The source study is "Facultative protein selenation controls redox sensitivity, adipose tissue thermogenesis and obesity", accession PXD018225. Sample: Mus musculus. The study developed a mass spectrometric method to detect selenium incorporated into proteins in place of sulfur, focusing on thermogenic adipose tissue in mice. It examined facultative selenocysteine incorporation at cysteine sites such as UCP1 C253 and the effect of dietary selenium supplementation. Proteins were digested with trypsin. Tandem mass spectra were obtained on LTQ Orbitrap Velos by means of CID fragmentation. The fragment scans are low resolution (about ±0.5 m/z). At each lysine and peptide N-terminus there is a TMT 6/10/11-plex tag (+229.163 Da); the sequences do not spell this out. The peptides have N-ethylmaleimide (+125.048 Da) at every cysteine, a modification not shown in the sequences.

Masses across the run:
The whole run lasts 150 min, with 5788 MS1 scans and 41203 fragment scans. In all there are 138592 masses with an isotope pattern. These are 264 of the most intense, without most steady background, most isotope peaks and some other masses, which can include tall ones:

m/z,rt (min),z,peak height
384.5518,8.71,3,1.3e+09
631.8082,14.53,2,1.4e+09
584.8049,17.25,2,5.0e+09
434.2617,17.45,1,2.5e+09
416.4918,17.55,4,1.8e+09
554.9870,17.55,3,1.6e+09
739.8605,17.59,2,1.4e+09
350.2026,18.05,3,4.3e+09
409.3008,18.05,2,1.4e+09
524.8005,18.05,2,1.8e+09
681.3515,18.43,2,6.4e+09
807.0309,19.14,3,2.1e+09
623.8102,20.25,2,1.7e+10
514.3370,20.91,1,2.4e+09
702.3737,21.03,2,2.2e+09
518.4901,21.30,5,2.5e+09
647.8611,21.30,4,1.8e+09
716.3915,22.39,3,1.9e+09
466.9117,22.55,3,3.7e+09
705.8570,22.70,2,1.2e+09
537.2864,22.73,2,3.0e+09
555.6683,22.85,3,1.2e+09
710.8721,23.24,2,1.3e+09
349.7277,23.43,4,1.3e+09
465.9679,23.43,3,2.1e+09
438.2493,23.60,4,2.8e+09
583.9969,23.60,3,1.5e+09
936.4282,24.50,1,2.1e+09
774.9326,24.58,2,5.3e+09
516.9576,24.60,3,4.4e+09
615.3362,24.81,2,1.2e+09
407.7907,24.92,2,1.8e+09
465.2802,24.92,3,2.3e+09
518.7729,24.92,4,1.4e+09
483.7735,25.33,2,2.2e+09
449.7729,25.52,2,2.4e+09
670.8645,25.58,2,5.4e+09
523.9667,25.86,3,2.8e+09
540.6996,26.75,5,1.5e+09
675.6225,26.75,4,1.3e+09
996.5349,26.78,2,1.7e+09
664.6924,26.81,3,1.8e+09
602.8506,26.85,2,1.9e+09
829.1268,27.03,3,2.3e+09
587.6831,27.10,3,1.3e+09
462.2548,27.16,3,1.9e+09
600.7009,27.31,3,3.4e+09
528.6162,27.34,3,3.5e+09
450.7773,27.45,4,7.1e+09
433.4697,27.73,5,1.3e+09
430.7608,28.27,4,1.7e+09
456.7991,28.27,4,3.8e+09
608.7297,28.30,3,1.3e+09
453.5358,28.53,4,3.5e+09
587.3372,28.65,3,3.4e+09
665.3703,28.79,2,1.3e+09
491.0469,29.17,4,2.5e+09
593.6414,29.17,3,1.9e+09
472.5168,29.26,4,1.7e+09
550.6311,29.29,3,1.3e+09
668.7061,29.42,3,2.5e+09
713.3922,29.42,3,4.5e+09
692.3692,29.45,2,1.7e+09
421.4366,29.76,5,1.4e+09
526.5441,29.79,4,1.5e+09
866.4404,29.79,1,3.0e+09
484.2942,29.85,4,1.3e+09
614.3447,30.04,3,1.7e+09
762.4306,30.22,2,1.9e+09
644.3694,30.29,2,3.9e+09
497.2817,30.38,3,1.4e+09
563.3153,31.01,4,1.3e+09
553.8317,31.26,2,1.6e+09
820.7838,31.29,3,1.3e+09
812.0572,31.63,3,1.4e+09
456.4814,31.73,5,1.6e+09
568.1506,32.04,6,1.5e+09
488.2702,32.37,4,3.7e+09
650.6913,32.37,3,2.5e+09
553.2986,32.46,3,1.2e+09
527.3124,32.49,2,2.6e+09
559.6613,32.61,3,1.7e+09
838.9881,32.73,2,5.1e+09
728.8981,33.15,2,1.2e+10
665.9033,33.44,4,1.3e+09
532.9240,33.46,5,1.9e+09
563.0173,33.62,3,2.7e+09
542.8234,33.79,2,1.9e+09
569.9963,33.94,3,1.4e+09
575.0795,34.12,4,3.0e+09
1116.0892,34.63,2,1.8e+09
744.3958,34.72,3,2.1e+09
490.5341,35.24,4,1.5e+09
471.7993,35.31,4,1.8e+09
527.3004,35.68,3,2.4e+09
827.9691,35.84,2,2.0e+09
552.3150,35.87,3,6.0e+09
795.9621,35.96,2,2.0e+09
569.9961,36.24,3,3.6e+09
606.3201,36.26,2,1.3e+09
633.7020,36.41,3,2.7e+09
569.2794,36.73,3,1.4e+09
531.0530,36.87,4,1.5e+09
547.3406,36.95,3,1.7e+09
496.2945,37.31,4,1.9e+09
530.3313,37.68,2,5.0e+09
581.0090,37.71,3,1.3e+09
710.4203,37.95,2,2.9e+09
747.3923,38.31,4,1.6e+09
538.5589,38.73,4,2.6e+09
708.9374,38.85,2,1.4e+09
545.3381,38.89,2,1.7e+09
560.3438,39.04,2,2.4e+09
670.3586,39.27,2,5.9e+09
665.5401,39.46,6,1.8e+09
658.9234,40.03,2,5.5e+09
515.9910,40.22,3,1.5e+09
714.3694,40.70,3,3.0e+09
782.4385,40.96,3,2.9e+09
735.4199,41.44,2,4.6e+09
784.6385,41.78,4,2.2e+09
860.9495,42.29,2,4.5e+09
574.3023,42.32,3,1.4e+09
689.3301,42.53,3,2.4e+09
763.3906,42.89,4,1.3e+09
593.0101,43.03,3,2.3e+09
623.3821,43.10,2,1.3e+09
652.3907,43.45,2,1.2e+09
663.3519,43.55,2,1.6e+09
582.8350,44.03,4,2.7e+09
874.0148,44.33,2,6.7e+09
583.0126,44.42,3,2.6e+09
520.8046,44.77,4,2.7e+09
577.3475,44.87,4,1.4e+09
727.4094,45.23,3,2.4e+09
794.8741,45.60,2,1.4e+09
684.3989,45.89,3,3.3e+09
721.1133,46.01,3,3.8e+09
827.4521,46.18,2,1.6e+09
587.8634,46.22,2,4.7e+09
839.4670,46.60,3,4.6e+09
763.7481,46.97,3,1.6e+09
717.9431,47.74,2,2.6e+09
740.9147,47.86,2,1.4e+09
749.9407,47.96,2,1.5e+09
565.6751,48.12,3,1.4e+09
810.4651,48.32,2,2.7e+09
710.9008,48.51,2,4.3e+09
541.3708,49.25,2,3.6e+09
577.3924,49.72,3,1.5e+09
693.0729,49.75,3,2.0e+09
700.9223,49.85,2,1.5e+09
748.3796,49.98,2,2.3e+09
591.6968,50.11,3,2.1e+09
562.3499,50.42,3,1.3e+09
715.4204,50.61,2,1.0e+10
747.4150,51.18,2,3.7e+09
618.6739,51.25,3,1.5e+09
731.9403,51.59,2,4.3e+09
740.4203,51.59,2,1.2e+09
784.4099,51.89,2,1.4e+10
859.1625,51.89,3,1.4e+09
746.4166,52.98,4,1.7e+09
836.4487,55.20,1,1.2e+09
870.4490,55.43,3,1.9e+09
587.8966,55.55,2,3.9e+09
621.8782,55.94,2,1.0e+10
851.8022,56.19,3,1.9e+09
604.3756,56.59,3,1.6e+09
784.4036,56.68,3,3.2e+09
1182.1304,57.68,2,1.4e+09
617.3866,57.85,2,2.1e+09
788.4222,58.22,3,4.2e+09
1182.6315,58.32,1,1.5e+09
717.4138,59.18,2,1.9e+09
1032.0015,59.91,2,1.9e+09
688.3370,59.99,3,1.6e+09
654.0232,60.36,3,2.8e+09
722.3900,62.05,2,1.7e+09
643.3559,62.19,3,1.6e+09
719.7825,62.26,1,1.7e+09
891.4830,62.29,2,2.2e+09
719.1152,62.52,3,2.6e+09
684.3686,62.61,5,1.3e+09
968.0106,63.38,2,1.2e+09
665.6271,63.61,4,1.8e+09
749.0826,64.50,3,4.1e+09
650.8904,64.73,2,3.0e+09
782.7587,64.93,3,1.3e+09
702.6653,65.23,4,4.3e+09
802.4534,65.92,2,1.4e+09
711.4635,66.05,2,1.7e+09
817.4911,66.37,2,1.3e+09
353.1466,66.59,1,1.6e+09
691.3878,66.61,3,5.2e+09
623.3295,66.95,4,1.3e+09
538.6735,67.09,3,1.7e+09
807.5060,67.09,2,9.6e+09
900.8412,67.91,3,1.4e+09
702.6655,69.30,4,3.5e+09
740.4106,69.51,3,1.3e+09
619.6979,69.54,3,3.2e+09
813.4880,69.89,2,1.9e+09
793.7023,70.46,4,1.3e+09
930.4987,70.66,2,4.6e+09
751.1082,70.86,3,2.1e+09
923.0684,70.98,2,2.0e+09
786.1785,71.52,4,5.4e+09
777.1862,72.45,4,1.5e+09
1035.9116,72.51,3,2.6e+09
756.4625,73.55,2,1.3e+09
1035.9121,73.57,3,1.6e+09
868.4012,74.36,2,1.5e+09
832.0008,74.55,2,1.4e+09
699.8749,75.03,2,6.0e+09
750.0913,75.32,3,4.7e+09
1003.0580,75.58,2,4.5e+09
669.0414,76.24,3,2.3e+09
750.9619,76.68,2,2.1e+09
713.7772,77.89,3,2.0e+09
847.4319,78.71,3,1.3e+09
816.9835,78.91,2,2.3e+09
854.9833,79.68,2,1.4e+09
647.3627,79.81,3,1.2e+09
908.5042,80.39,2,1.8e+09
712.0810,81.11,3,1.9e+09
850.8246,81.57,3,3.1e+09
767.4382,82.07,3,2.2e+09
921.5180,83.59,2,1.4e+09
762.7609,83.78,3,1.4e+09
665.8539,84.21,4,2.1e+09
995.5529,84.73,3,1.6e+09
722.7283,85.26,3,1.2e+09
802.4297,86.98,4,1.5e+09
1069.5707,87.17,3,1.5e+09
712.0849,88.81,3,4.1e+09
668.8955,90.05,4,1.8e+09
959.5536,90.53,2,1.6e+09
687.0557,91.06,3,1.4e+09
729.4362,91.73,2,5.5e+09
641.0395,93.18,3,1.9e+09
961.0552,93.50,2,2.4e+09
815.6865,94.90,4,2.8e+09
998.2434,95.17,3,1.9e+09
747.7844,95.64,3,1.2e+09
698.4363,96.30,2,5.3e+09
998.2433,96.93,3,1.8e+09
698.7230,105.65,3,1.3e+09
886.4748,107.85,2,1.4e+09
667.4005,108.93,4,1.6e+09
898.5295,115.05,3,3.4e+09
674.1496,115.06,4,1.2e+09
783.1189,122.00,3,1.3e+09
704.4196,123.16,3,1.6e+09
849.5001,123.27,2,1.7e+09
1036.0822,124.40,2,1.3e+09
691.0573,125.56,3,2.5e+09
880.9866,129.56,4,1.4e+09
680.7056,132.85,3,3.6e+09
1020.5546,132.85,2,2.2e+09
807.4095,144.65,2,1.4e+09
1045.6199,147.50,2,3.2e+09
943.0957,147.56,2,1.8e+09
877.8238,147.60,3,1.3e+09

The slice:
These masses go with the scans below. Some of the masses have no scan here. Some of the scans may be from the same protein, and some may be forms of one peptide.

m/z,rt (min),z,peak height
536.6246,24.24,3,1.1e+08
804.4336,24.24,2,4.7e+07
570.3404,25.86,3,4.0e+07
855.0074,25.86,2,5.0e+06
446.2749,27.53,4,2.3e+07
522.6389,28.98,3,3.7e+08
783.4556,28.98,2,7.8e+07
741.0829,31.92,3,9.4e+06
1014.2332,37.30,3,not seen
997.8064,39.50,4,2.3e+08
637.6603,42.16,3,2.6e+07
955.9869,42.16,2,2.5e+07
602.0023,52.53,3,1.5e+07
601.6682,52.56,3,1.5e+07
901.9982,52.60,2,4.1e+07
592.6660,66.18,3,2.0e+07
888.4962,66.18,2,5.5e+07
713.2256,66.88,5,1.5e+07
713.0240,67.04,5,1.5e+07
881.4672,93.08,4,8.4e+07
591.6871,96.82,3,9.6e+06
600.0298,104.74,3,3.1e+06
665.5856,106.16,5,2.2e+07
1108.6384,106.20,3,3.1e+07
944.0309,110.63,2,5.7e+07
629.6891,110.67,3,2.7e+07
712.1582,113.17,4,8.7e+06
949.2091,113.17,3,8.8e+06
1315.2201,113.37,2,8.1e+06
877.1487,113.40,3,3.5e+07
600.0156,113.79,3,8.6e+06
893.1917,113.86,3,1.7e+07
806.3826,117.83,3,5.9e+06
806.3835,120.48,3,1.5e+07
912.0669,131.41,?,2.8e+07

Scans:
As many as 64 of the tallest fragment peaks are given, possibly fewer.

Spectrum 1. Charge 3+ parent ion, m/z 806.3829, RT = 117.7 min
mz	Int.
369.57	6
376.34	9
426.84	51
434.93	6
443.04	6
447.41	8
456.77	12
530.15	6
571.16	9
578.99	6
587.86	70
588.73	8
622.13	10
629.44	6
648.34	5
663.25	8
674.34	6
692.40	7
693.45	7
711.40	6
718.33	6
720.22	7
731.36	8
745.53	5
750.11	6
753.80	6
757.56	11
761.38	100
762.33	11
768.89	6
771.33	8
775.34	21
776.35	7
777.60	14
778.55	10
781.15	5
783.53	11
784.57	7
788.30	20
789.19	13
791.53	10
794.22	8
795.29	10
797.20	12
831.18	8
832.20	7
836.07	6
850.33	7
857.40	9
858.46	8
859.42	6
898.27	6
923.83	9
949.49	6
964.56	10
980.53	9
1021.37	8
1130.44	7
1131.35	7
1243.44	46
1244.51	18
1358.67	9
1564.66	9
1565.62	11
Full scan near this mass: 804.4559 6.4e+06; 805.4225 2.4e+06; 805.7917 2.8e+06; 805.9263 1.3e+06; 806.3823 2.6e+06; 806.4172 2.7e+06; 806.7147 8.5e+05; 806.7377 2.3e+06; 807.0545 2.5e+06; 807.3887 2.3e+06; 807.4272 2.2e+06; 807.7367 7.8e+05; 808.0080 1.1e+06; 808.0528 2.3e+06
Likeliest peptide: EAPFTHFDPSCLFPACR
Match confidence: 0.99
Protein: Carbonic anhydrase 3 (Ca3, P16015)
Marked peaks:
571.16  y4
718.33  y5
831.18  y6
1243.44  y9
622.13  y9²⁺
674.34  b4
775.34  b5
456.77  b6²⁺
587.86  b8²⁺
850.33  b12²⁺
923.83  b13²⁺
1021.37  y16-NH3²⁺ or y16-H2O²⁺
1358.67  b10 or y10
776.35  b5 iso1
1244.51  y9 iso1

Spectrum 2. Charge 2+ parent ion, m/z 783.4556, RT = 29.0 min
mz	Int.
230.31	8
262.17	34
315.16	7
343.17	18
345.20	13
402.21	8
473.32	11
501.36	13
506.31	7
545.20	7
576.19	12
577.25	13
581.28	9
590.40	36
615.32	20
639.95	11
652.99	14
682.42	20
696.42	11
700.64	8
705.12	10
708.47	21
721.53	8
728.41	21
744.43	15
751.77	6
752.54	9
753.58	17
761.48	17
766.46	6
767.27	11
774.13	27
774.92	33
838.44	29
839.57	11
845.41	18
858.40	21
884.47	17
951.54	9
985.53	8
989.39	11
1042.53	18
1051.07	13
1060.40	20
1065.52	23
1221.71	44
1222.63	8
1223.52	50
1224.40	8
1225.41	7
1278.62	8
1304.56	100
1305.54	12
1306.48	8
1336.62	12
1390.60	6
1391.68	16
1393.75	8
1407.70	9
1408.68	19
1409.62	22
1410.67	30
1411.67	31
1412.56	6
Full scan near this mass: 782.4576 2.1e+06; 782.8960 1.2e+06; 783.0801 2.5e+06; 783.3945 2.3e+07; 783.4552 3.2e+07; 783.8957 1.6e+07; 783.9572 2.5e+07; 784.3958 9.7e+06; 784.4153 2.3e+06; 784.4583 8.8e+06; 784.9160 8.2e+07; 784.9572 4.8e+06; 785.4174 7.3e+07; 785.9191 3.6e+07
Likeliest peptide: DGVNLGVTGHVLR
Match confidence: 0.99
Protein: Sialoadhesin (Siglec1, Q62230)
Marked peaks:
581.28  y5
682.42  y6
838.44  y8
951.54  y9
1065.52  y10
1221.71  y12
345.20  b1
402.21  b2
501.36  b3
615.32  b4
728.41  b5
884.47  b7
985.53  b8
1042.53  b9
590.40  b10²⁺
1278.62  b11
639.95  b11²⁺
1391.68  b12
696.42  b12²⁺
506.31  y4-H2O
473.32  a3
839.57  y8 iso1
1222.63  y12 iso1

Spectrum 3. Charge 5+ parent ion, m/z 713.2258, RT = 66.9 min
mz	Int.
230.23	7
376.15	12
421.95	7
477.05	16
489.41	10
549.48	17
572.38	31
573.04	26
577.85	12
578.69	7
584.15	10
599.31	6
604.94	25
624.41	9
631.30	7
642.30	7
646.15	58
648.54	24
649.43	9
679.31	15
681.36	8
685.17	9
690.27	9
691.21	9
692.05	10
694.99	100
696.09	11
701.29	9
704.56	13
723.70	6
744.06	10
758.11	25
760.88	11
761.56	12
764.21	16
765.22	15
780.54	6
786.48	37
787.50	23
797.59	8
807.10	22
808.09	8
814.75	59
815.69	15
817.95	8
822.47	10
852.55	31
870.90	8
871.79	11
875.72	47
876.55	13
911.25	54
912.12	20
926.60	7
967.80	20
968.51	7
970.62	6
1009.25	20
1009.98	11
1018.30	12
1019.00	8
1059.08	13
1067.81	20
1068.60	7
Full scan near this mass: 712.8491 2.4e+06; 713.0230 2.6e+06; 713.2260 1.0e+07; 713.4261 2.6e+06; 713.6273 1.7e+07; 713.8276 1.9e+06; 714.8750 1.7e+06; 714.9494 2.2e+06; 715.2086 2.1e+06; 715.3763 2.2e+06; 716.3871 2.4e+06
Likeliest peptide: DVPITSVRPTPQNDAITVHFKPVTLK picked at isotope +1
Match confidence: 0.98
Protein: Transmembrane protein 131 (Tmem131, O70472)
Marked peaks:
376.15  y1
489.41  y2
786.48  y5
646.15  y7²⁺
764.21  y9²⁺
814.75  y10²⁺
681.36  y14³⁺
822.47  y18³⁺
549.48  b8²⁺
648.54  b10²⁺
760.88  b12²⁺
817.95  b13²⁺
875.72  b14²⁺
911.25  b15²⁺
967.80  b16²⁺
1018.30  b17²⁺
1067.81  b18²⁺
807.10  b20³⁺
1009.25  b17-H2O²⁺
572.38  y6²⁺ or y3-H2O
787.50  y5 iso1

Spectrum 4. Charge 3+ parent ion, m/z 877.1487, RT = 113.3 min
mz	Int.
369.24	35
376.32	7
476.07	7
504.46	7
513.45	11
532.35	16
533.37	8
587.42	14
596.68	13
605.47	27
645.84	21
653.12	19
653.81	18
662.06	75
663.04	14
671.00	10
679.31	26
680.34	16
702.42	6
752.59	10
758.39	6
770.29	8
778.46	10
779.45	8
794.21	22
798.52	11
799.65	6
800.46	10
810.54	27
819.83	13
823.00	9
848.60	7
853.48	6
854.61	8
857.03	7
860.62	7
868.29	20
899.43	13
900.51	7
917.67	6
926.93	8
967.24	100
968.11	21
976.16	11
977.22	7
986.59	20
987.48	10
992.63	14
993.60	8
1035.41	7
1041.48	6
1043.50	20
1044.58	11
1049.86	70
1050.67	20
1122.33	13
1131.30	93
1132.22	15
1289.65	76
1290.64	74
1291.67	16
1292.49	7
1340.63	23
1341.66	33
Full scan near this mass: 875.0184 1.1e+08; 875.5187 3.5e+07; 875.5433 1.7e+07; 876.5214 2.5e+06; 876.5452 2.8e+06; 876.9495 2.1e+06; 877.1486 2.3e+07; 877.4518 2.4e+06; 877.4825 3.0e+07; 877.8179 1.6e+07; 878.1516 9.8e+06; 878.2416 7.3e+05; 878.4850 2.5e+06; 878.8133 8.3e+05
Likeliest peptide: TQAGPNTSGPSLPTVLTVFYPPR
Match confidence: 0.99
Protein: Sialoadhesin (Siglec1, Q62230)
Marked peaks:
369.24  y3
532.35  y4
679.31  y5
778.46  y6
992.63  y8
1289.65  y11
645.84  y11²⁺
794.21  y14²⁺
587.42  b4
798.52  b6
899.43  b7
986.59  b8
1043.50  b9
1340.63  b12
671.00  b12²⁺
819.83  b15²⁺
926.93  b17²⁺
976.16  b18²⁺
1049.86  b19²⁺
1131.30  b20²⁺
857.03  y16-H2O²⁺
605.47  b11-H2O²⁺
662.06  b12-H2O²⁺
810.54  b15-H2O²⁺
917.67  b17-H2O²⁺
967.24  b18-H2O²⁺
770.29  b14²⁺ or a6
799.65  b6 iso1
900.51  b7 iso1
987.48  b8 iso1
993.60  y8 iso1
1044.58  b9 iso1
1290.64  y11 iso1

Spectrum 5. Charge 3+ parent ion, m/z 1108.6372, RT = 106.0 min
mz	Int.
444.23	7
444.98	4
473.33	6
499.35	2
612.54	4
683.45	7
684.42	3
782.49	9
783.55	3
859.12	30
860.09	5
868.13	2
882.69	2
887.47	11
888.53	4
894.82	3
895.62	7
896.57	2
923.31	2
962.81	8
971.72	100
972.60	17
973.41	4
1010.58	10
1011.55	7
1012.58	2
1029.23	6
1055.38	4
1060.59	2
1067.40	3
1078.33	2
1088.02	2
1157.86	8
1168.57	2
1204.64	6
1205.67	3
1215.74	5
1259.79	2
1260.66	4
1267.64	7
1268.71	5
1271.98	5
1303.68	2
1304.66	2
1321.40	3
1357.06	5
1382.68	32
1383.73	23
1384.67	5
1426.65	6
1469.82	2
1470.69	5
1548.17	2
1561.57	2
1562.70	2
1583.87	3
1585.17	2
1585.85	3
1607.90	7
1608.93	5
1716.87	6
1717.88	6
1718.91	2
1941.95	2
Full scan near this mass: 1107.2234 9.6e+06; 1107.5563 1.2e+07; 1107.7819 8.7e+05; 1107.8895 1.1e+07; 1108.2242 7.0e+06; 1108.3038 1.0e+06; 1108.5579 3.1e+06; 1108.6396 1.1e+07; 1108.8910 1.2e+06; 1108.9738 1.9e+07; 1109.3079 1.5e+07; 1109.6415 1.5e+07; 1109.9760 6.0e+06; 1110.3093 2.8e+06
Likeliest peptide: GVLIAVLDTGVDPGAPGMQVTTDGKPK
Match confidence: 0.99
Protein: Tripeptidyl-peptidase 2 (Tpp2, Q64514)
Marked peaks:
473.33  y2
887.47  y4
444.23  y4²⁺
1204.64  y7
1716.87  y12
859.12  y12²⁺
1941.95  y15
971.72  y15²⁺
1029.23  y16²⁺
1157.86  y19²⁺
1321.40  y22²⁺
1469.82  y25²⁺
499.35  b3
683.45  b5
782.49  b6
895.62  b7
1010.58  b8
1168.57  b10
1267.64  b11
1382.68  b12
1607.90  b15
1060.59  b20²⁺
684.42  b5 iso1
783.55  b6 iso1
888.53  y4 iso1
896.57  b7 iso1
1011.55  b8 iso1
1205.67  y7 iso1
1268.71  b11 iso1
1383.73  b12 iso1
1608.93  b15 iso1
1717.88  y12 iso1

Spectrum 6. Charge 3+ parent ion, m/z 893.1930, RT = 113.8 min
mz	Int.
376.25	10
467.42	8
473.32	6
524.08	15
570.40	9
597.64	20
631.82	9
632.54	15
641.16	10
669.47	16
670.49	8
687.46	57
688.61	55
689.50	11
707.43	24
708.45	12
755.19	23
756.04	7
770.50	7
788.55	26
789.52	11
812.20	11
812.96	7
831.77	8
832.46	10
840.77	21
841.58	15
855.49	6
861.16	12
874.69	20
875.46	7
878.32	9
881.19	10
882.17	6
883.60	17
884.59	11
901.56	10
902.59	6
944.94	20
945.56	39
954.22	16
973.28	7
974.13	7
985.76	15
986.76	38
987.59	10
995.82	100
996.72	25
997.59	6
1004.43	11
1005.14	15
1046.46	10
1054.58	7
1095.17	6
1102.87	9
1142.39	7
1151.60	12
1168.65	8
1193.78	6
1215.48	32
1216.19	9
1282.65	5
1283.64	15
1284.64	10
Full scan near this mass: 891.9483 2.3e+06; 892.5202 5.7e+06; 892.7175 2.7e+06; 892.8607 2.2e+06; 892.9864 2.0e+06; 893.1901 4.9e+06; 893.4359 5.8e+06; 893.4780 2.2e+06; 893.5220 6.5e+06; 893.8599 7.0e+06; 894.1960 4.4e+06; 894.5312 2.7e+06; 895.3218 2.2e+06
Likeliest peptide: IVHQSLNIM[Oxidation]NSFSQKVK picked at isotope +1
Match confidence: 0.30
Protein: Transmembrane protein 131 (Tmem131, O70472), if the peptide is right
Marked peaks:
376.25  y1
832.46  y3
985.76  y13²⁺
707.43  b4
1151.60  b16²⁺
1142.39  b16-H2O²⁺
708.45  b4 iso1

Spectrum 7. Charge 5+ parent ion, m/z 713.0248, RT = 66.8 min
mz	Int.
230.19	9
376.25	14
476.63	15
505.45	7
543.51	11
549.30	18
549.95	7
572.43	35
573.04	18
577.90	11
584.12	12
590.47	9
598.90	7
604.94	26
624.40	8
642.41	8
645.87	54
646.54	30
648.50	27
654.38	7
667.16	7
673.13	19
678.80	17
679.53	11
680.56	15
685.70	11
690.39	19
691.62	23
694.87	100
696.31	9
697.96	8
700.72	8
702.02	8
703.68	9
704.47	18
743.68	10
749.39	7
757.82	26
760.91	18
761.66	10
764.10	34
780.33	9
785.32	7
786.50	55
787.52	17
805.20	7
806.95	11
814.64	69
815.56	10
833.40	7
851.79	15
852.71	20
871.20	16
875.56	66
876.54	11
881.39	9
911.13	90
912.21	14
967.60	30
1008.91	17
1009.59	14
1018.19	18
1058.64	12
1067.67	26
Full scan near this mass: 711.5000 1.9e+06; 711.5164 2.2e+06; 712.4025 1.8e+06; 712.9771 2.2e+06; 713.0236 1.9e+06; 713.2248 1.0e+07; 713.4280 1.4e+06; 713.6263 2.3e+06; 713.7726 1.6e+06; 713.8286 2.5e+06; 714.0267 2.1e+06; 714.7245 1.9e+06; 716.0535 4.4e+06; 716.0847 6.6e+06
Likeliest peptide: DVPITSVRPTPQNDAITVHFKPVTLK
Match confidence: 0.99
Protein: Transmembrane protein 131 (Tmem131, O70472)
Marked peaks:
376.25  y1
590.47  y3
786.50  y5
645.87  y7²⁺
764.10  y9²⁺
814.64  y10²⁺
871.20  y11²⁺
654.38  b4
549.30  b8²⁺
648.50  b10²⁺
760.91  b12²⁺
875.56  b14²⁺
911.13  b15²⁺
967.60  b16²⁺
1018.19  b17²⁺
1067.67  b18²⁺
806.95  b20³⁺
1058.64  b18-H2O²⁺
572.43  y6²⁺ or y3-H2O
787.52  y5 iso1

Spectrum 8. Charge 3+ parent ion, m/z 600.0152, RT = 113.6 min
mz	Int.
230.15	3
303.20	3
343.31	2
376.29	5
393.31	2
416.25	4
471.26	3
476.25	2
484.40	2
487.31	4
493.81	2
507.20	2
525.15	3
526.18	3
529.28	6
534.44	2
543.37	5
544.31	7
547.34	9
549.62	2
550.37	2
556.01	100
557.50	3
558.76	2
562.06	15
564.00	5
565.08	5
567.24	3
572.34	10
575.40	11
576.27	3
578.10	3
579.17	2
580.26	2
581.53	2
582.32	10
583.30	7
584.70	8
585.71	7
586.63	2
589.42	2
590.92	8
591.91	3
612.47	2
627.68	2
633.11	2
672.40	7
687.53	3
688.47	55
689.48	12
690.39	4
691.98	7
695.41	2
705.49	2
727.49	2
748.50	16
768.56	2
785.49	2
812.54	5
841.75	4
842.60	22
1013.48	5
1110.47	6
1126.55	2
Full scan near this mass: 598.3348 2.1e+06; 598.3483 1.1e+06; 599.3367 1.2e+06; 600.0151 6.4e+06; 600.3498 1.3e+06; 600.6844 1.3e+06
Likeliest peptide: VFVLPCIQQIQR
Match confidence: 0.99
Protein: Flotillin-1 (Flot1, O08917)
Marked peaks:
303.20  y2
416.25  y3
544.31  y4
672.40  y5
1110.47  y8
556.01  y8²⁺
612.47  y9²⁺
476.25  b2
575.40  b3
688.47  b4
564.00  b7²⁺
691.98  b9²⁺
748.50  b10²⁺
812.54  b11²⁺
547.34  a3
576.27  b3 iso1
689.48  b4 iso1

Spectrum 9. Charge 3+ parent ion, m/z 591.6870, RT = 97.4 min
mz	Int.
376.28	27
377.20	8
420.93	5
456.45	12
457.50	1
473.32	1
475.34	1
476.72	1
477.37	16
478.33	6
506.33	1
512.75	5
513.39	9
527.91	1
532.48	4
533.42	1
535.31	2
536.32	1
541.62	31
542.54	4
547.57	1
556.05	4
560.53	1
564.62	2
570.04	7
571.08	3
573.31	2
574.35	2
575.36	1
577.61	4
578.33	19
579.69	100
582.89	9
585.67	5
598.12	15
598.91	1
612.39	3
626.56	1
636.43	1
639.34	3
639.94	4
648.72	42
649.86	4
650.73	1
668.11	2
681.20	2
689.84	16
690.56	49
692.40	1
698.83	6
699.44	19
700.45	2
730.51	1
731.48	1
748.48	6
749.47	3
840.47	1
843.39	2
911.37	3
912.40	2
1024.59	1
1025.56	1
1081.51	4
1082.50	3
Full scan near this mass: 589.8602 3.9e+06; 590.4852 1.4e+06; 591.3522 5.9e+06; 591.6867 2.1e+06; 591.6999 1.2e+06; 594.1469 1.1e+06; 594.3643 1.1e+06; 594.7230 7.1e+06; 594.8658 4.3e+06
Likeliest peptide: unidentified

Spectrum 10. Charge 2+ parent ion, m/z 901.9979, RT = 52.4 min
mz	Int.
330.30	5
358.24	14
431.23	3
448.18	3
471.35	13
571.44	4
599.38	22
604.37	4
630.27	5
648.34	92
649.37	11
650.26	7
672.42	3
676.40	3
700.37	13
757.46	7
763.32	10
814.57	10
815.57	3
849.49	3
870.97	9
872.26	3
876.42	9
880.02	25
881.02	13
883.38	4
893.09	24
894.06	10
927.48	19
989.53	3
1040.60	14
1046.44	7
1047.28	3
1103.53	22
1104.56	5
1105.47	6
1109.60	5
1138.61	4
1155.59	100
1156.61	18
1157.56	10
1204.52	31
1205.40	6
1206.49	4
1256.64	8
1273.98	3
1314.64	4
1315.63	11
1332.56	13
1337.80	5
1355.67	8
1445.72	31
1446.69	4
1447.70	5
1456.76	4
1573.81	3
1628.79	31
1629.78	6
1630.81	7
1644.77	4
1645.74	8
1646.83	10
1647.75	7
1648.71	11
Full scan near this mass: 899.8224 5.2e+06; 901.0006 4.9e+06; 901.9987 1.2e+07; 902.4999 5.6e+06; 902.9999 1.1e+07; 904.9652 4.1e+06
Likeliest peptide: QLQTGGIIDTVTGDR
Match confidence: 0.99
Protein: Microtubule-actin cross-linking factor 1, isoforms 1/2/3/4 (Macf1, Q9QXZ0)
Marked peaks:
448.18  y4
648.34  y6
763.32  y7
876.42  y8
989.53  y9
1046.44  y10
1103.53  y11
1204.52  y12
1332.56  y13
1445.72  y14
358.24  b1
471.35  b2
599.38  b3
700.37  b4
757.46  b5
814.57  b6
927.48  b7
1040.60  b8
1155.59  b9
1256.64  b10
1355.67  b11
1456.76  b12
1628.79  b14
431.23  y4-NH3
630.27  y6-H2O
1314.64  y13-H2O
1315.63  y13-NH3
1138.61  b9-NH3
1337.80  b11-H2O
571.44  a3
672.42  a4
893.09  precursor-H2O²⁺
649.37  y6 iso1
815.57  b6 iso1
1047.28  y10 iso1
1104.56  y11 iso1
1156.61  b9 iso1
1205.40  y12 iso1
1446.69  y14 iso1
1629.78  b14 iso1

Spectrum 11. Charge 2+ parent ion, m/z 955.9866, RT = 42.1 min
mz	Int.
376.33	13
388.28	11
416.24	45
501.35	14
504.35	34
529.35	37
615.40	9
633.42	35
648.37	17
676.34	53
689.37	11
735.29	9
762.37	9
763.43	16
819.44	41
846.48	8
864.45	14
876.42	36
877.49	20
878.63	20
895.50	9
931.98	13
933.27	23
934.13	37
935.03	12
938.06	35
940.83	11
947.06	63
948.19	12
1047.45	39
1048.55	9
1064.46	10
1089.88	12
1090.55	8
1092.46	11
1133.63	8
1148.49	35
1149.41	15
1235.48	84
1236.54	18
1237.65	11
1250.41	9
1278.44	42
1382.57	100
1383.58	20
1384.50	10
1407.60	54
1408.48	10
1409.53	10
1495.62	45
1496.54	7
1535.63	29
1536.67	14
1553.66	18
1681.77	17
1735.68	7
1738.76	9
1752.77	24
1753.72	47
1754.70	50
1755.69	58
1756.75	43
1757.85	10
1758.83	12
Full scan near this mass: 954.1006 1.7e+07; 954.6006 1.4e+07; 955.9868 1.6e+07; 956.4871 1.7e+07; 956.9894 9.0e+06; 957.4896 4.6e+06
Likeliest peptide: GEIFSTCGEEQK
Match confidence: 0.99
Protein: Microtubule-actin cross-linking factor 1, isoforms 1/2/3/4 (Macf1, Q9QXZ0)
Marked peaks:
376.33  y1
504.35  y2
633.42  y3
762.37  y4
819.44  y5
1047.45  y6
1148.49  y7
1235.48  y8
1382.57  y9
1495.62  y10
416.24  b2
529.35  b3
676.34  b4
763.43  b5
864.45  b6
1092.46  b7
1278.44  b9
1407.60  b10
1535.63  b11
615.40  y3-H2O
846.48  b6-H2O
388.28  a2
501.35  a3
648.37  a4
735.29  a5
1064.46  a7
947.06  precursor-H2O²⁺
1048.55  y6 iso1
1236.54  y8 iso1
1383.58  y9 iso1
1408.48  b10 iso1
1496.54  y10 iso1
1536.67  b11 iso1

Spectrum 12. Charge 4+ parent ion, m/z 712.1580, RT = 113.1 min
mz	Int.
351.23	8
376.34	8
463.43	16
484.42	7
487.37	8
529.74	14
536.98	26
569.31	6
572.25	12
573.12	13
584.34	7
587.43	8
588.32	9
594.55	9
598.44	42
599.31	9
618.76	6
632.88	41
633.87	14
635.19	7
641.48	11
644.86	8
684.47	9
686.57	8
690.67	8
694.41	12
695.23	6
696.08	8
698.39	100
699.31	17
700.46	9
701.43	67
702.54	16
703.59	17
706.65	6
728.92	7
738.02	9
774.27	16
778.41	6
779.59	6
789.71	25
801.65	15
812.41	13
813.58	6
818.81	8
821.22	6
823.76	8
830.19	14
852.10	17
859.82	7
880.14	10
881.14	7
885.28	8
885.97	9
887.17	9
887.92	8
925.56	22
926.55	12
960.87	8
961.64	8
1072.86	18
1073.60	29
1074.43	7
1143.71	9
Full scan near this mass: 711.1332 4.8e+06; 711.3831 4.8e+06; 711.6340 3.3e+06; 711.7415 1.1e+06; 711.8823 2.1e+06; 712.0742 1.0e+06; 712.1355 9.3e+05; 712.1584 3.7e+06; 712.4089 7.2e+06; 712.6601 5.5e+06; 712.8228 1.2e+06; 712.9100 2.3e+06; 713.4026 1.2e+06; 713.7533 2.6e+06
Likeliest peptide: ILGADLIFACGETEKPEVK
Match confidence: 0.99
Protein: Microtubule-actin cross-linking factor 1, isoforms 1/2/3/4 (Macf1, Q9QXZ0)
Marked peaks:
376.34  y1
701.43  y4
351.23  y4²⁺
594.55  y6²⁺
644.86  y7²⁺
738.02  y9²⁺
852.10  y10²⁺
887.92  y11²⁺
960.87  y12²⁺
584.34  b4
812.41  b6
925.56  b7
1143.71  b9
572.25  b9²⁺
686.57  b10²⁺
830.19  b13²⁺
587.43  y3-NH3
684.47  y4-NH3
728.92  y9-H2O²⁺
702.54  y4 iso1
813.58  b6 iso1
926.55  b7 iso1

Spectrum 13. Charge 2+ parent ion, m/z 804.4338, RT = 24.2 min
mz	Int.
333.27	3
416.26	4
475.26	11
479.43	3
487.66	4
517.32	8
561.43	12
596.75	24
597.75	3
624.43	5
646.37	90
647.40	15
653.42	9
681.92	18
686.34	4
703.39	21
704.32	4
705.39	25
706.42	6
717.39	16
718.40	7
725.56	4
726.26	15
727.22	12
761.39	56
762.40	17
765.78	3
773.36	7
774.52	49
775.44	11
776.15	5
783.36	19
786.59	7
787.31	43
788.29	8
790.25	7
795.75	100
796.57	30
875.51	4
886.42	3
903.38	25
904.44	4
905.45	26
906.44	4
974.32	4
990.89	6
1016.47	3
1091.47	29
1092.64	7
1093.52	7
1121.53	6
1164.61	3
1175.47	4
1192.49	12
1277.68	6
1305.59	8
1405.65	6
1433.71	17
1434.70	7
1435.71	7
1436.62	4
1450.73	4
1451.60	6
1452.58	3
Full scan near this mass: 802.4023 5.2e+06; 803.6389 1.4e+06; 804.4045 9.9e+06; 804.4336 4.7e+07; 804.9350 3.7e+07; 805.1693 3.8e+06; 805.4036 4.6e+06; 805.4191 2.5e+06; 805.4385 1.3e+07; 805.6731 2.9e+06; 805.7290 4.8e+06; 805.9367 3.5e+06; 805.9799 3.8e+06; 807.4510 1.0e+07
Likeliest peptide: MRGEAEAFAIGAR
Match confidence: 0.99
Protein: Flotillin-1 (Flot1, O08917)
Marked peaks:
416.26  y4
705.39  y7
905.45  y9
1091.47  y11
624.43  y12²⁺
517.32  b2
703.39  b4
774.52  b5
903.38  b6
974.32  b7
1121.53  b8
561.43  b8²⁺
1192.49  b9
596.75  b9²⁺
1305.59  b10
653.42  b10²⁺
681.92  b11²⁺
1433.71  b12
717.39  b12²⁺
1016.47  y10-H2O
686.34  b4-NH3
886.42  b6-NH3
1175.47  b9-NH3
333.27  a1
875.51  a6
1164.61  a9
1277.68  a10
795.75  precursor-H2O²⁺
704.32  b4 iso1
706.42  y7 iso1
775.44  b5 iso1
904.44  b6 iso1
906.44  y9 iso1
1092.64  y11 iso1
1434.70  b12 iso1

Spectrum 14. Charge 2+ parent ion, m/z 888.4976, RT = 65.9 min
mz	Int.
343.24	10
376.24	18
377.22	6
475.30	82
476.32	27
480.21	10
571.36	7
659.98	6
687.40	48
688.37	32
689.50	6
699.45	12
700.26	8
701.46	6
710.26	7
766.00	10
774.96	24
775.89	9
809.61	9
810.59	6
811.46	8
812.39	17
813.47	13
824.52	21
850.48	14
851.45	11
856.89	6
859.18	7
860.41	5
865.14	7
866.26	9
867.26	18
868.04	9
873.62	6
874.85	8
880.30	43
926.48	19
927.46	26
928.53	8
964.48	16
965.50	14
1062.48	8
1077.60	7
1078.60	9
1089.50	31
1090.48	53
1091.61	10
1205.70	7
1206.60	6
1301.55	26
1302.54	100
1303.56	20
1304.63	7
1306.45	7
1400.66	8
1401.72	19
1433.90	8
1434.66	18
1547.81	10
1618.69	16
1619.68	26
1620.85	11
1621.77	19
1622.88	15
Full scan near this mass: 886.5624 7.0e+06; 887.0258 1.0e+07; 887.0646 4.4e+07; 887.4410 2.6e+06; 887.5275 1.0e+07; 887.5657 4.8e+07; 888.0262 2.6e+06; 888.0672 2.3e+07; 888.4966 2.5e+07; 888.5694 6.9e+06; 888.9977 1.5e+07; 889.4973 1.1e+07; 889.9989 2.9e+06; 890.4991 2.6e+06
Likeliest peptide: LCQLNYPDVK
Match confidence: 0.99
Protein: NAD-capped RNA hydrolase NUDT12 (Nudt12, Q9DCN1)
Marked peaks:
376.24  y1
475.30  y2
687.40  y4
850.48  y5
964.48  y6
1077.60  y7
1205.70  y8
343.24  b1
571.36  b2
699.45  b3
812.39  b4
926.48  b5
1089.50  b6
1301.55  b8
1400.66  b9
880.30  precursor-NH3²⁺
377.22  y1 iso1
476.32  y2 iso1
1206.60  y8 iso1

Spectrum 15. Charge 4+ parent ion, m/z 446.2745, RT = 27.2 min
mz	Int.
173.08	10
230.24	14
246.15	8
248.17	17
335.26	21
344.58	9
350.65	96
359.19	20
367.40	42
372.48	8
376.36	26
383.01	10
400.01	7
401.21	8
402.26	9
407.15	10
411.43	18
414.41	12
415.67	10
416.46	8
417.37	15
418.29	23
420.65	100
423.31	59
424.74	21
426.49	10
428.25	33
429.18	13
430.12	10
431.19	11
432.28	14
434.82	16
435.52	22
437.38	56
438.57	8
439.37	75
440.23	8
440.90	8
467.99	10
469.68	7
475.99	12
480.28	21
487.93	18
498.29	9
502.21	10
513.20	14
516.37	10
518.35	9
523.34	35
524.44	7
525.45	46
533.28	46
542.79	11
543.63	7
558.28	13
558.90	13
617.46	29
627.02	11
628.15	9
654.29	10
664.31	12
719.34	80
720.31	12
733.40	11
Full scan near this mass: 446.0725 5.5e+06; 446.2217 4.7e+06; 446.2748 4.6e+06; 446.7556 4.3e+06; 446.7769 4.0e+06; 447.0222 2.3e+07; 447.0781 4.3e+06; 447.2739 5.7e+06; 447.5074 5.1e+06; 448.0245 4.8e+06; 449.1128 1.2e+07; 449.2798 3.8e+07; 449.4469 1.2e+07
Likeliest peptide: none found

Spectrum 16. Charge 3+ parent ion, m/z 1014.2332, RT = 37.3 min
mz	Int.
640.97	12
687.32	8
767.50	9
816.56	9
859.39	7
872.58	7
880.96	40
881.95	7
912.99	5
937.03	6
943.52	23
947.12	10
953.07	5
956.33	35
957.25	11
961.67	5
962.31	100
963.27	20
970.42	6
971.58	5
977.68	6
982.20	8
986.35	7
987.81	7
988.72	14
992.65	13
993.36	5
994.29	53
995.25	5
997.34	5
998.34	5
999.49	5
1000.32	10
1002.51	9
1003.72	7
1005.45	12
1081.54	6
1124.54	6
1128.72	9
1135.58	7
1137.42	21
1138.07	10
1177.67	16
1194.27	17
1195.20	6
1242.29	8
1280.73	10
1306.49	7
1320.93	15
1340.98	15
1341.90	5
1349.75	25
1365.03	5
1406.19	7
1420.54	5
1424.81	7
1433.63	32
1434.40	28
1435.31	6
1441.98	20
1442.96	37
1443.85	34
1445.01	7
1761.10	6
Likeliest peptide: LSQETASTVQKEPLSSEIPRPER
Match confidence: 0.99
Protein: Microtubule-actin cross-linking factor 1, isoforms 1/2/3/4 (Macf1, Q9QXZ0)
Marked peaks:
767.50  y6
1280.73  y11
640.97  y11²⁺
1177.67  y19²⁺
1242.29  y20²⁺
1306.49  y21²⁺
1349.75  y22²⁺
687.32  b4
859.39  b6
816.56  b11²⁺
1761.10  b12
986.35  b14²⁺
1137.42  b17²⁺
1194.27  b18²⁺
1320.93  b20²⁺
1433.63  b22²⁺
956.33  b22³⁺
988.72  y15-H2O²⁺
1340.98  y22-H2O²⁺
1424.81  b22-H2O²⁺
880.96  b12²⁺ or b20³⁺
1128.72  b17-H2O²⁺ or b9-H2O

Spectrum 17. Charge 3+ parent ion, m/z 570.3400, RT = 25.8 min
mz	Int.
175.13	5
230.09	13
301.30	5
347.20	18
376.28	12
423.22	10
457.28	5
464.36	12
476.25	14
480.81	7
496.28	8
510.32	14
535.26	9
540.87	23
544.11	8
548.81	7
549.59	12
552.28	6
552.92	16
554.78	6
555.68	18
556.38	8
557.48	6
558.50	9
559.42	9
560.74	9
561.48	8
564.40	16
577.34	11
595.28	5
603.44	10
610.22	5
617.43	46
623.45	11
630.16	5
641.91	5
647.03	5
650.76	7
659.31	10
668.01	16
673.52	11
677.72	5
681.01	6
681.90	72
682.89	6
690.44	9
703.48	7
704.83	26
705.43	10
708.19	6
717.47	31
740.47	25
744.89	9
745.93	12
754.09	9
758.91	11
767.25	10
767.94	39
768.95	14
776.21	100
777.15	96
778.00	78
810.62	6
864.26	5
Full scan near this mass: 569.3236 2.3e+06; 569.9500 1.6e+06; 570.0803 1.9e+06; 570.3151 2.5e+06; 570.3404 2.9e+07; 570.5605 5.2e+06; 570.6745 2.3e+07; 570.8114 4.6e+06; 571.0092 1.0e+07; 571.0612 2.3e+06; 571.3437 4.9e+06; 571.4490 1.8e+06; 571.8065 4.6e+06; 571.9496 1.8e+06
Likeliest peptide: AYLLGKEEATR
Match confidence: 0.99
Protein: Sequestosome-1 (Sqstm1, Q64337)
Marked peaks:
175.13  y1
347.20  y3
476.25  y4
510.32  y7²⁺
623.45  y9²⁺
704.83  y10²⁺
301.30  b1
464.36  b2
577.34  b3
690.44  b4
552.92  b6²⁺
617.43  b7²⁺
681.90  b8²⁺
717.47  b9²⁺
767.94  b10²⁺
564.40  precursor-H2O³⁺

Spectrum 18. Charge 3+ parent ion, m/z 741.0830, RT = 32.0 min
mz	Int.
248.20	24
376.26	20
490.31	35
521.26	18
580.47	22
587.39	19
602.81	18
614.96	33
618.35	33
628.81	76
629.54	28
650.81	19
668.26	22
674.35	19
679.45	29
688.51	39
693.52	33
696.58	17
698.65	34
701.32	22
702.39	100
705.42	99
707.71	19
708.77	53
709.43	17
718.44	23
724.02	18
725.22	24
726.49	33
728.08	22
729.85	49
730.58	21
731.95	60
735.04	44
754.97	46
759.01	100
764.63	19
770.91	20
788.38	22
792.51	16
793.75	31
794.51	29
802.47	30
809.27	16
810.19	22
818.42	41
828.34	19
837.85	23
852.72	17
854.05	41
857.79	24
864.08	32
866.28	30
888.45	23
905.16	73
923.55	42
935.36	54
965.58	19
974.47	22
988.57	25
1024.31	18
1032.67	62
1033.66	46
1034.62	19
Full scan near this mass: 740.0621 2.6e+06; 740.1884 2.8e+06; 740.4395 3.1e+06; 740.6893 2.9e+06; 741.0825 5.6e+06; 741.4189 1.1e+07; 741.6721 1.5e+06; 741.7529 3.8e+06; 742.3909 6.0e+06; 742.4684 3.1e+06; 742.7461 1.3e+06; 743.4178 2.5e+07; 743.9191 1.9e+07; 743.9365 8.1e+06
Likeliest peptide: KPCESQFLSQNK
Match confidence: 0.99
Protein: Microtubule-actin cross-linking factor 1, isoforms 1/2/3/4 (Macf1, Q9QXZ0)
Marked peaks:
376.26  y1
490.31  y2
618.35  y3
705.42  y4
818.42  y5
965.58  y6
587.39  b1
521.26  b4²⁺
628.81  b6²⁺
702.39  b7²⁺
759.01  b8²⁺
802.47  b9²⁺
923.55  b11²⁺
735.04  precursor-H2O³⁺

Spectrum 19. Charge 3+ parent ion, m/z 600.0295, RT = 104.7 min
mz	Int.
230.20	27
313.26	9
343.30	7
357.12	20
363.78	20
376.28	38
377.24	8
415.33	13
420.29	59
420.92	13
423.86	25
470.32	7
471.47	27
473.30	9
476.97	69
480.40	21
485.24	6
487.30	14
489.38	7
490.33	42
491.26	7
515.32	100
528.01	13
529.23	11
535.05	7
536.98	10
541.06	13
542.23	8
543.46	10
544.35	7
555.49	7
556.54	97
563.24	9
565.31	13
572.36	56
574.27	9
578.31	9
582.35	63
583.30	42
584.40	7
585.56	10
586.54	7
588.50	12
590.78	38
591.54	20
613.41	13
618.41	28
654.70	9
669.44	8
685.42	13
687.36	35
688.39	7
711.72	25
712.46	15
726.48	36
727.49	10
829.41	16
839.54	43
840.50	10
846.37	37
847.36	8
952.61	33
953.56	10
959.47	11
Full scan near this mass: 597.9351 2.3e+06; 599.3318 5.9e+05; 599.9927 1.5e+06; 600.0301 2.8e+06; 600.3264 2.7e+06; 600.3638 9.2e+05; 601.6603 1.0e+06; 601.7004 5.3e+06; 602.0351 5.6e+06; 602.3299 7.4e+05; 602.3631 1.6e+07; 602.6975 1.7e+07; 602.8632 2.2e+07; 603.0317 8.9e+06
Likeliest peptide: GLAAALLLCQNK
Match confidence: 0.99
Protein: U4/U6.U5 tri-snRNP-associated protein 1 (Sart1, Q9Z315)
Marked peaks:
376.28  y1
490.33  y2
618.41  y3
846.37  y4
423.86  y4²⁺
959.47  y5
480.40  y5²⁺
536.98  y6²⁺
613.41  b5
726.48  b6
363.78  b6²⁺
839.54  b7
420.29  b7²⁺
952.61  b8
476.97  b8²⁺
590.78  b9²⁺
473.30  y2-NH3
829.41  y4-NH3
377.24  y1 iso1
491.26  y2 iso1
727.49  b6 iso1
840.50  b7 iso1
847.36  y4 iso1
953.56  b8 iso1

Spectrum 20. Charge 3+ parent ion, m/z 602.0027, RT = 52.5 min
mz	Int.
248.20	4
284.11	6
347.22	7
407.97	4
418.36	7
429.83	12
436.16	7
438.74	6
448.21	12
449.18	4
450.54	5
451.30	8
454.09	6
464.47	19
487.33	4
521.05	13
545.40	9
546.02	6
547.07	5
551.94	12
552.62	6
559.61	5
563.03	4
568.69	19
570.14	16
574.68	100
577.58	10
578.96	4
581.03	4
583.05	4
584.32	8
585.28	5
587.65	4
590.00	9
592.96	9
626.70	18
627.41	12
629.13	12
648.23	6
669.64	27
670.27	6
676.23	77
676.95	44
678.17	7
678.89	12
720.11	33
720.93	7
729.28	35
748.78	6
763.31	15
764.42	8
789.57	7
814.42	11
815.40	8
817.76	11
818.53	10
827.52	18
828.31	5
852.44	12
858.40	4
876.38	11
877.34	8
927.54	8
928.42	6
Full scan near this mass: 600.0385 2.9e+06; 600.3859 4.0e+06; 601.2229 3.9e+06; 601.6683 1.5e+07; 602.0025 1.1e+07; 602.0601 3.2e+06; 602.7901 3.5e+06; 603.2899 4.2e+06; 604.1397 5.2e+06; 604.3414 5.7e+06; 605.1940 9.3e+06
Likeliest peptide: QLQTGGIIDTVTGDR picked at isotope +1
Match confidence: 0.90
Protein: Microtubule-actin cross-linking factor 1, isoforms 1/2/3/4 (Macf1, Q9QXZ0)
Marked peaks:
347.22  y3
448.21  y4
648.23  y6
763.31  y7
876.38  y8
438.74  y8²⁺
814.42  b6
927.54  b7
464.47  b7²⁺
521.05  b8²⁺
629.13  b10²⁺
729.28  b12²⁺
429.83  y8-H2O²⁺
669.64  b11-H2O²⁺
720.11  b12-H2O²⁺
449.18  y4 iso1
764.42  y7 iso1
877.34  y8 iso1
928.42  b7 iso1

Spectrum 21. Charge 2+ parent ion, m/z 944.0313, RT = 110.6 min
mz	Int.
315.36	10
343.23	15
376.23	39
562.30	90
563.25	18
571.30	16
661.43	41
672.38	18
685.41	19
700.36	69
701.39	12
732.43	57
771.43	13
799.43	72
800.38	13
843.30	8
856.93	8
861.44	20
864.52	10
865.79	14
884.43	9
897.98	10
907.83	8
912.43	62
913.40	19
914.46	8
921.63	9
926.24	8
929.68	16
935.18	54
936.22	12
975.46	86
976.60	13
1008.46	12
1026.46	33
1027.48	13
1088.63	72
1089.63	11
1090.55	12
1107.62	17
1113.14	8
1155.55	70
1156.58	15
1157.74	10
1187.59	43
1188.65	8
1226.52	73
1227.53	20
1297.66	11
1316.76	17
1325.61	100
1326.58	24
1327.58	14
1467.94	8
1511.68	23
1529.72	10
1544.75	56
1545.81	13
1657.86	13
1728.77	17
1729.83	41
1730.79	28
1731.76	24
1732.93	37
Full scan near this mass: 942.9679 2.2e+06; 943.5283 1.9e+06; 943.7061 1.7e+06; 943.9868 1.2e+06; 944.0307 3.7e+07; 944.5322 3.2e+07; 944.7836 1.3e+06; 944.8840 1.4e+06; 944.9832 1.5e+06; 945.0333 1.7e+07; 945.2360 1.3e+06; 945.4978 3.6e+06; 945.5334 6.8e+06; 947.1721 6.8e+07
Likeliest peptide: ICEVINEAVWK
Match confidence: 0.99
Protein: Tripeptidyl-peptidase 2 (Tpp2, Q64514)
Marked peaks:
376.23  y1
562.30  y2
661.43  y3
732.43  y4
861.44  y5
975.46  y6
1088.63  y7
1187.59  y8
1316.76  y9
1544.75  y10
343.23  b1
571.30  b2
700.36  b3
799.43  b4
912.43  b5
1026.46  b6
1155.55  b7
1226.52  b8
1325.61  b9
1511.68  b10
1008.46  b6-H2O
672.38  a3
771.43  a4
884.43  a5
1297.66  a9
935.18  precursor-H2O²⁺
563.25  y2 iso1
701.39  b3 iso1
800.38  b4 iso1
913.40  b5 iso1
976.60  y6 iso1
1027.48  b6 iso1
1089.63  y7 iso1
1156.58  b7 iso1
1188.65  y8 iso1
1227.53  b8 iso1
1326.58  b9 iso1
1545.81  y10 iso1

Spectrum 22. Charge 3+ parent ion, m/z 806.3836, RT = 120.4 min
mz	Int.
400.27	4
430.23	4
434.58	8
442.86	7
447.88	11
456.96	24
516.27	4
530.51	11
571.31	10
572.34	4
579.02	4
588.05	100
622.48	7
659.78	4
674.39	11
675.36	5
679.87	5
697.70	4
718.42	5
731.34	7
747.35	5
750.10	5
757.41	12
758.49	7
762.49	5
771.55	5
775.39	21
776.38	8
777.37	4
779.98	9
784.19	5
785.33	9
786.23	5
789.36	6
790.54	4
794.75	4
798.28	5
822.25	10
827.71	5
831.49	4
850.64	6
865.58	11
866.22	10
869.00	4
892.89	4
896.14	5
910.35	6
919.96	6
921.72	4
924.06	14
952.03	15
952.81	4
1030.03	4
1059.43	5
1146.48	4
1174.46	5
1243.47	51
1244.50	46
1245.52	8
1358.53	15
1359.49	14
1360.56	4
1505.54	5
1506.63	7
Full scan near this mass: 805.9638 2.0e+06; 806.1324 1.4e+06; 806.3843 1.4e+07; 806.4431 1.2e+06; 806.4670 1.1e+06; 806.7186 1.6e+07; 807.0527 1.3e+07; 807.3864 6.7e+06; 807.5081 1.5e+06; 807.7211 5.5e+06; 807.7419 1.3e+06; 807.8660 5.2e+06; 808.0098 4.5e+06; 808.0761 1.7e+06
The same precursor as scan 1, but 3 min later. Shared peaks include scan 1's b8²⁺, b12²⁺, b13²⁺, y4, y5, y6, y9 and y9²⁺.
Likeliest peptide: EAPFTHFDPSCLFPACR
Match confidence: 0.99
Protein: Carbonic anhydrase 3 (Ca3, P16015)
Marked peaks:
571.31  y4
718.42  y5
831.49  y6
1146.48  y8
1243.47  y9
622.48  y9²⁺
1505.54  y11
822.25  y12²⁺
1030.03  y16²⁺
430.23  b2
674.39  b4
775.39  b5
456.96  b6²⁺
1174.46  b8
588.05  b8²⁺
850.64  b12²⁺
924.06  b13²⁺
757.41  b5-H2O
530.51  b7²⁺ or y7²⁺
785.33  b11-H2O²⁺ or b11-NH3²⁺
1358.53  y10 or b10
572.34  y4 iso1
675.36  b4 iso1
758.49  b5-H2O iso1
776.38  b5 iso1
1244.50  y9 iso1

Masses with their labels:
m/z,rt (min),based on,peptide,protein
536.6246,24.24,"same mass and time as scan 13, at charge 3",MRGEAEAFAIGAR,Flot1
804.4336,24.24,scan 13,MRGEAEAFAIGAR,Flot1
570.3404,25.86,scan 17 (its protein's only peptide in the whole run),AYLLGKEEATR,Sqstm1 (rests on one peptide)
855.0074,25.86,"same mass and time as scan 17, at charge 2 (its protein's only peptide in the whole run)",AYLLGKEEATR,Sqstm1 (rests on one peptide)
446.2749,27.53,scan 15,unlabelled,-
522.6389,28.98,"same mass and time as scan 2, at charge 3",DGVNLGVTGHVLR,Siglec1
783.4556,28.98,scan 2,DGVNLGVTGHVLR,Siglec1
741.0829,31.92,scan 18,KPCESQFLSQNK,Macf1
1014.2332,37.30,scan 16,LSQETASTVQKEPLSSEIPRPER,Macf1
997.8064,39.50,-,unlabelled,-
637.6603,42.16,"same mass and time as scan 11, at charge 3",GEIFSTCGEEQK,Macf1
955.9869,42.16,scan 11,GEIFSTCGEEQK,Macf1
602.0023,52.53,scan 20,QLQTGGIIDTVTGDR picked at isotope +1,Macf1
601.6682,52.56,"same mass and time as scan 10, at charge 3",QLQTGGIIDTVTGDR,Macf1
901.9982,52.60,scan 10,QLQTGGIIDTVTGDR,Macf1
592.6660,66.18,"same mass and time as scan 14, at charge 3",LCQLNYPDVK,Nudt12
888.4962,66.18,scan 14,LCQLNYPDVK,Nudt12
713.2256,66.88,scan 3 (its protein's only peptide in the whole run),DVPITSVRPTPQNDAITVHFKPVTLK picked at isotope +1,Tmem131 (rests on one peptide)
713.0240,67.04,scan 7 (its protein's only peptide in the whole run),DVPITSVRPTPQNDAITVHFKPVTLK,Tmem131 (rests on one peptide)
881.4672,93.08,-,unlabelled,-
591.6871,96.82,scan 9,unlabelled,-
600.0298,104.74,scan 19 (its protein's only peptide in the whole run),GLAAALLLCQNK,Sart1 (rests on one peptide)
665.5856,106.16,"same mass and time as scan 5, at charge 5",GVLIAVLDTGVDPGAPGMQVTTDGKPK,Tpp2
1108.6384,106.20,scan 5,GVLIAVLDTGVDPGAPGMQVTTDGKPK,Tpp2
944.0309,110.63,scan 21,ICEVINEAVWK,Tpp2
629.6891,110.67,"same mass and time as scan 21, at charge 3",ICEVINEAVWK,Tpp2
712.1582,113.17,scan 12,ILGADLIFACGETEKPEVK,Macf1
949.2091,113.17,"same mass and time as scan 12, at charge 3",ILGADLIFACGETEKPEVK,Macf1
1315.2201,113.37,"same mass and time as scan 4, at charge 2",TQAGPNTSGPSLPTVLTVFYPPR,Siglec1
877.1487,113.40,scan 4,TQAGPNTSGPSLPTVLTVFYPPR,Siglec1
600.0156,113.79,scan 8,VFVLPCIQQIQR,Flot1
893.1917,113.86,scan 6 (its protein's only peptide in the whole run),IVHQSLNIM[Oxidation]NSFSQKVK picked at isotope +1 (only a guess),"Tmem131, if the peptide is right (rests on one peptide)"
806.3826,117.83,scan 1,EAPFTHFDPSCLFPACR,Ca3
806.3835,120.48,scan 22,EAPFTHFDPSCLFPACR,Ca3
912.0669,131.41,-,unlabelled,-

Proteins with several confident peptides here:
- Scans 2 and 4: 2 peptides of Sialoadhesin (Siglec1, Q62230). These scans cover residues 280-292 and 578-600 of its 1695 residues.
- Scans 5 and 21: 2 peptides of Tripeptidyl-peptidase 2 (Tpp2, Q64514). These scans cover residues 37-63 and 341-351 of its 1262 residues.
- Scans 8 and 13: 2 peptides of Flotillin-1 (Flot1, O08917). These scans cover residues 29-40 and 318-330 of its 428 residues.
- Scans 10, 11, 12, 16, 18 and 20: 5 peptides of Microtubule-actin cross-linking factor 1, isoforms 1/2/3/4 (Macf1, Q9QXZ0). These scans cover residues 1812-1826, 2043-2054, 3057-3079, 5695-5706 and 6022-6040 of its 7354 residues.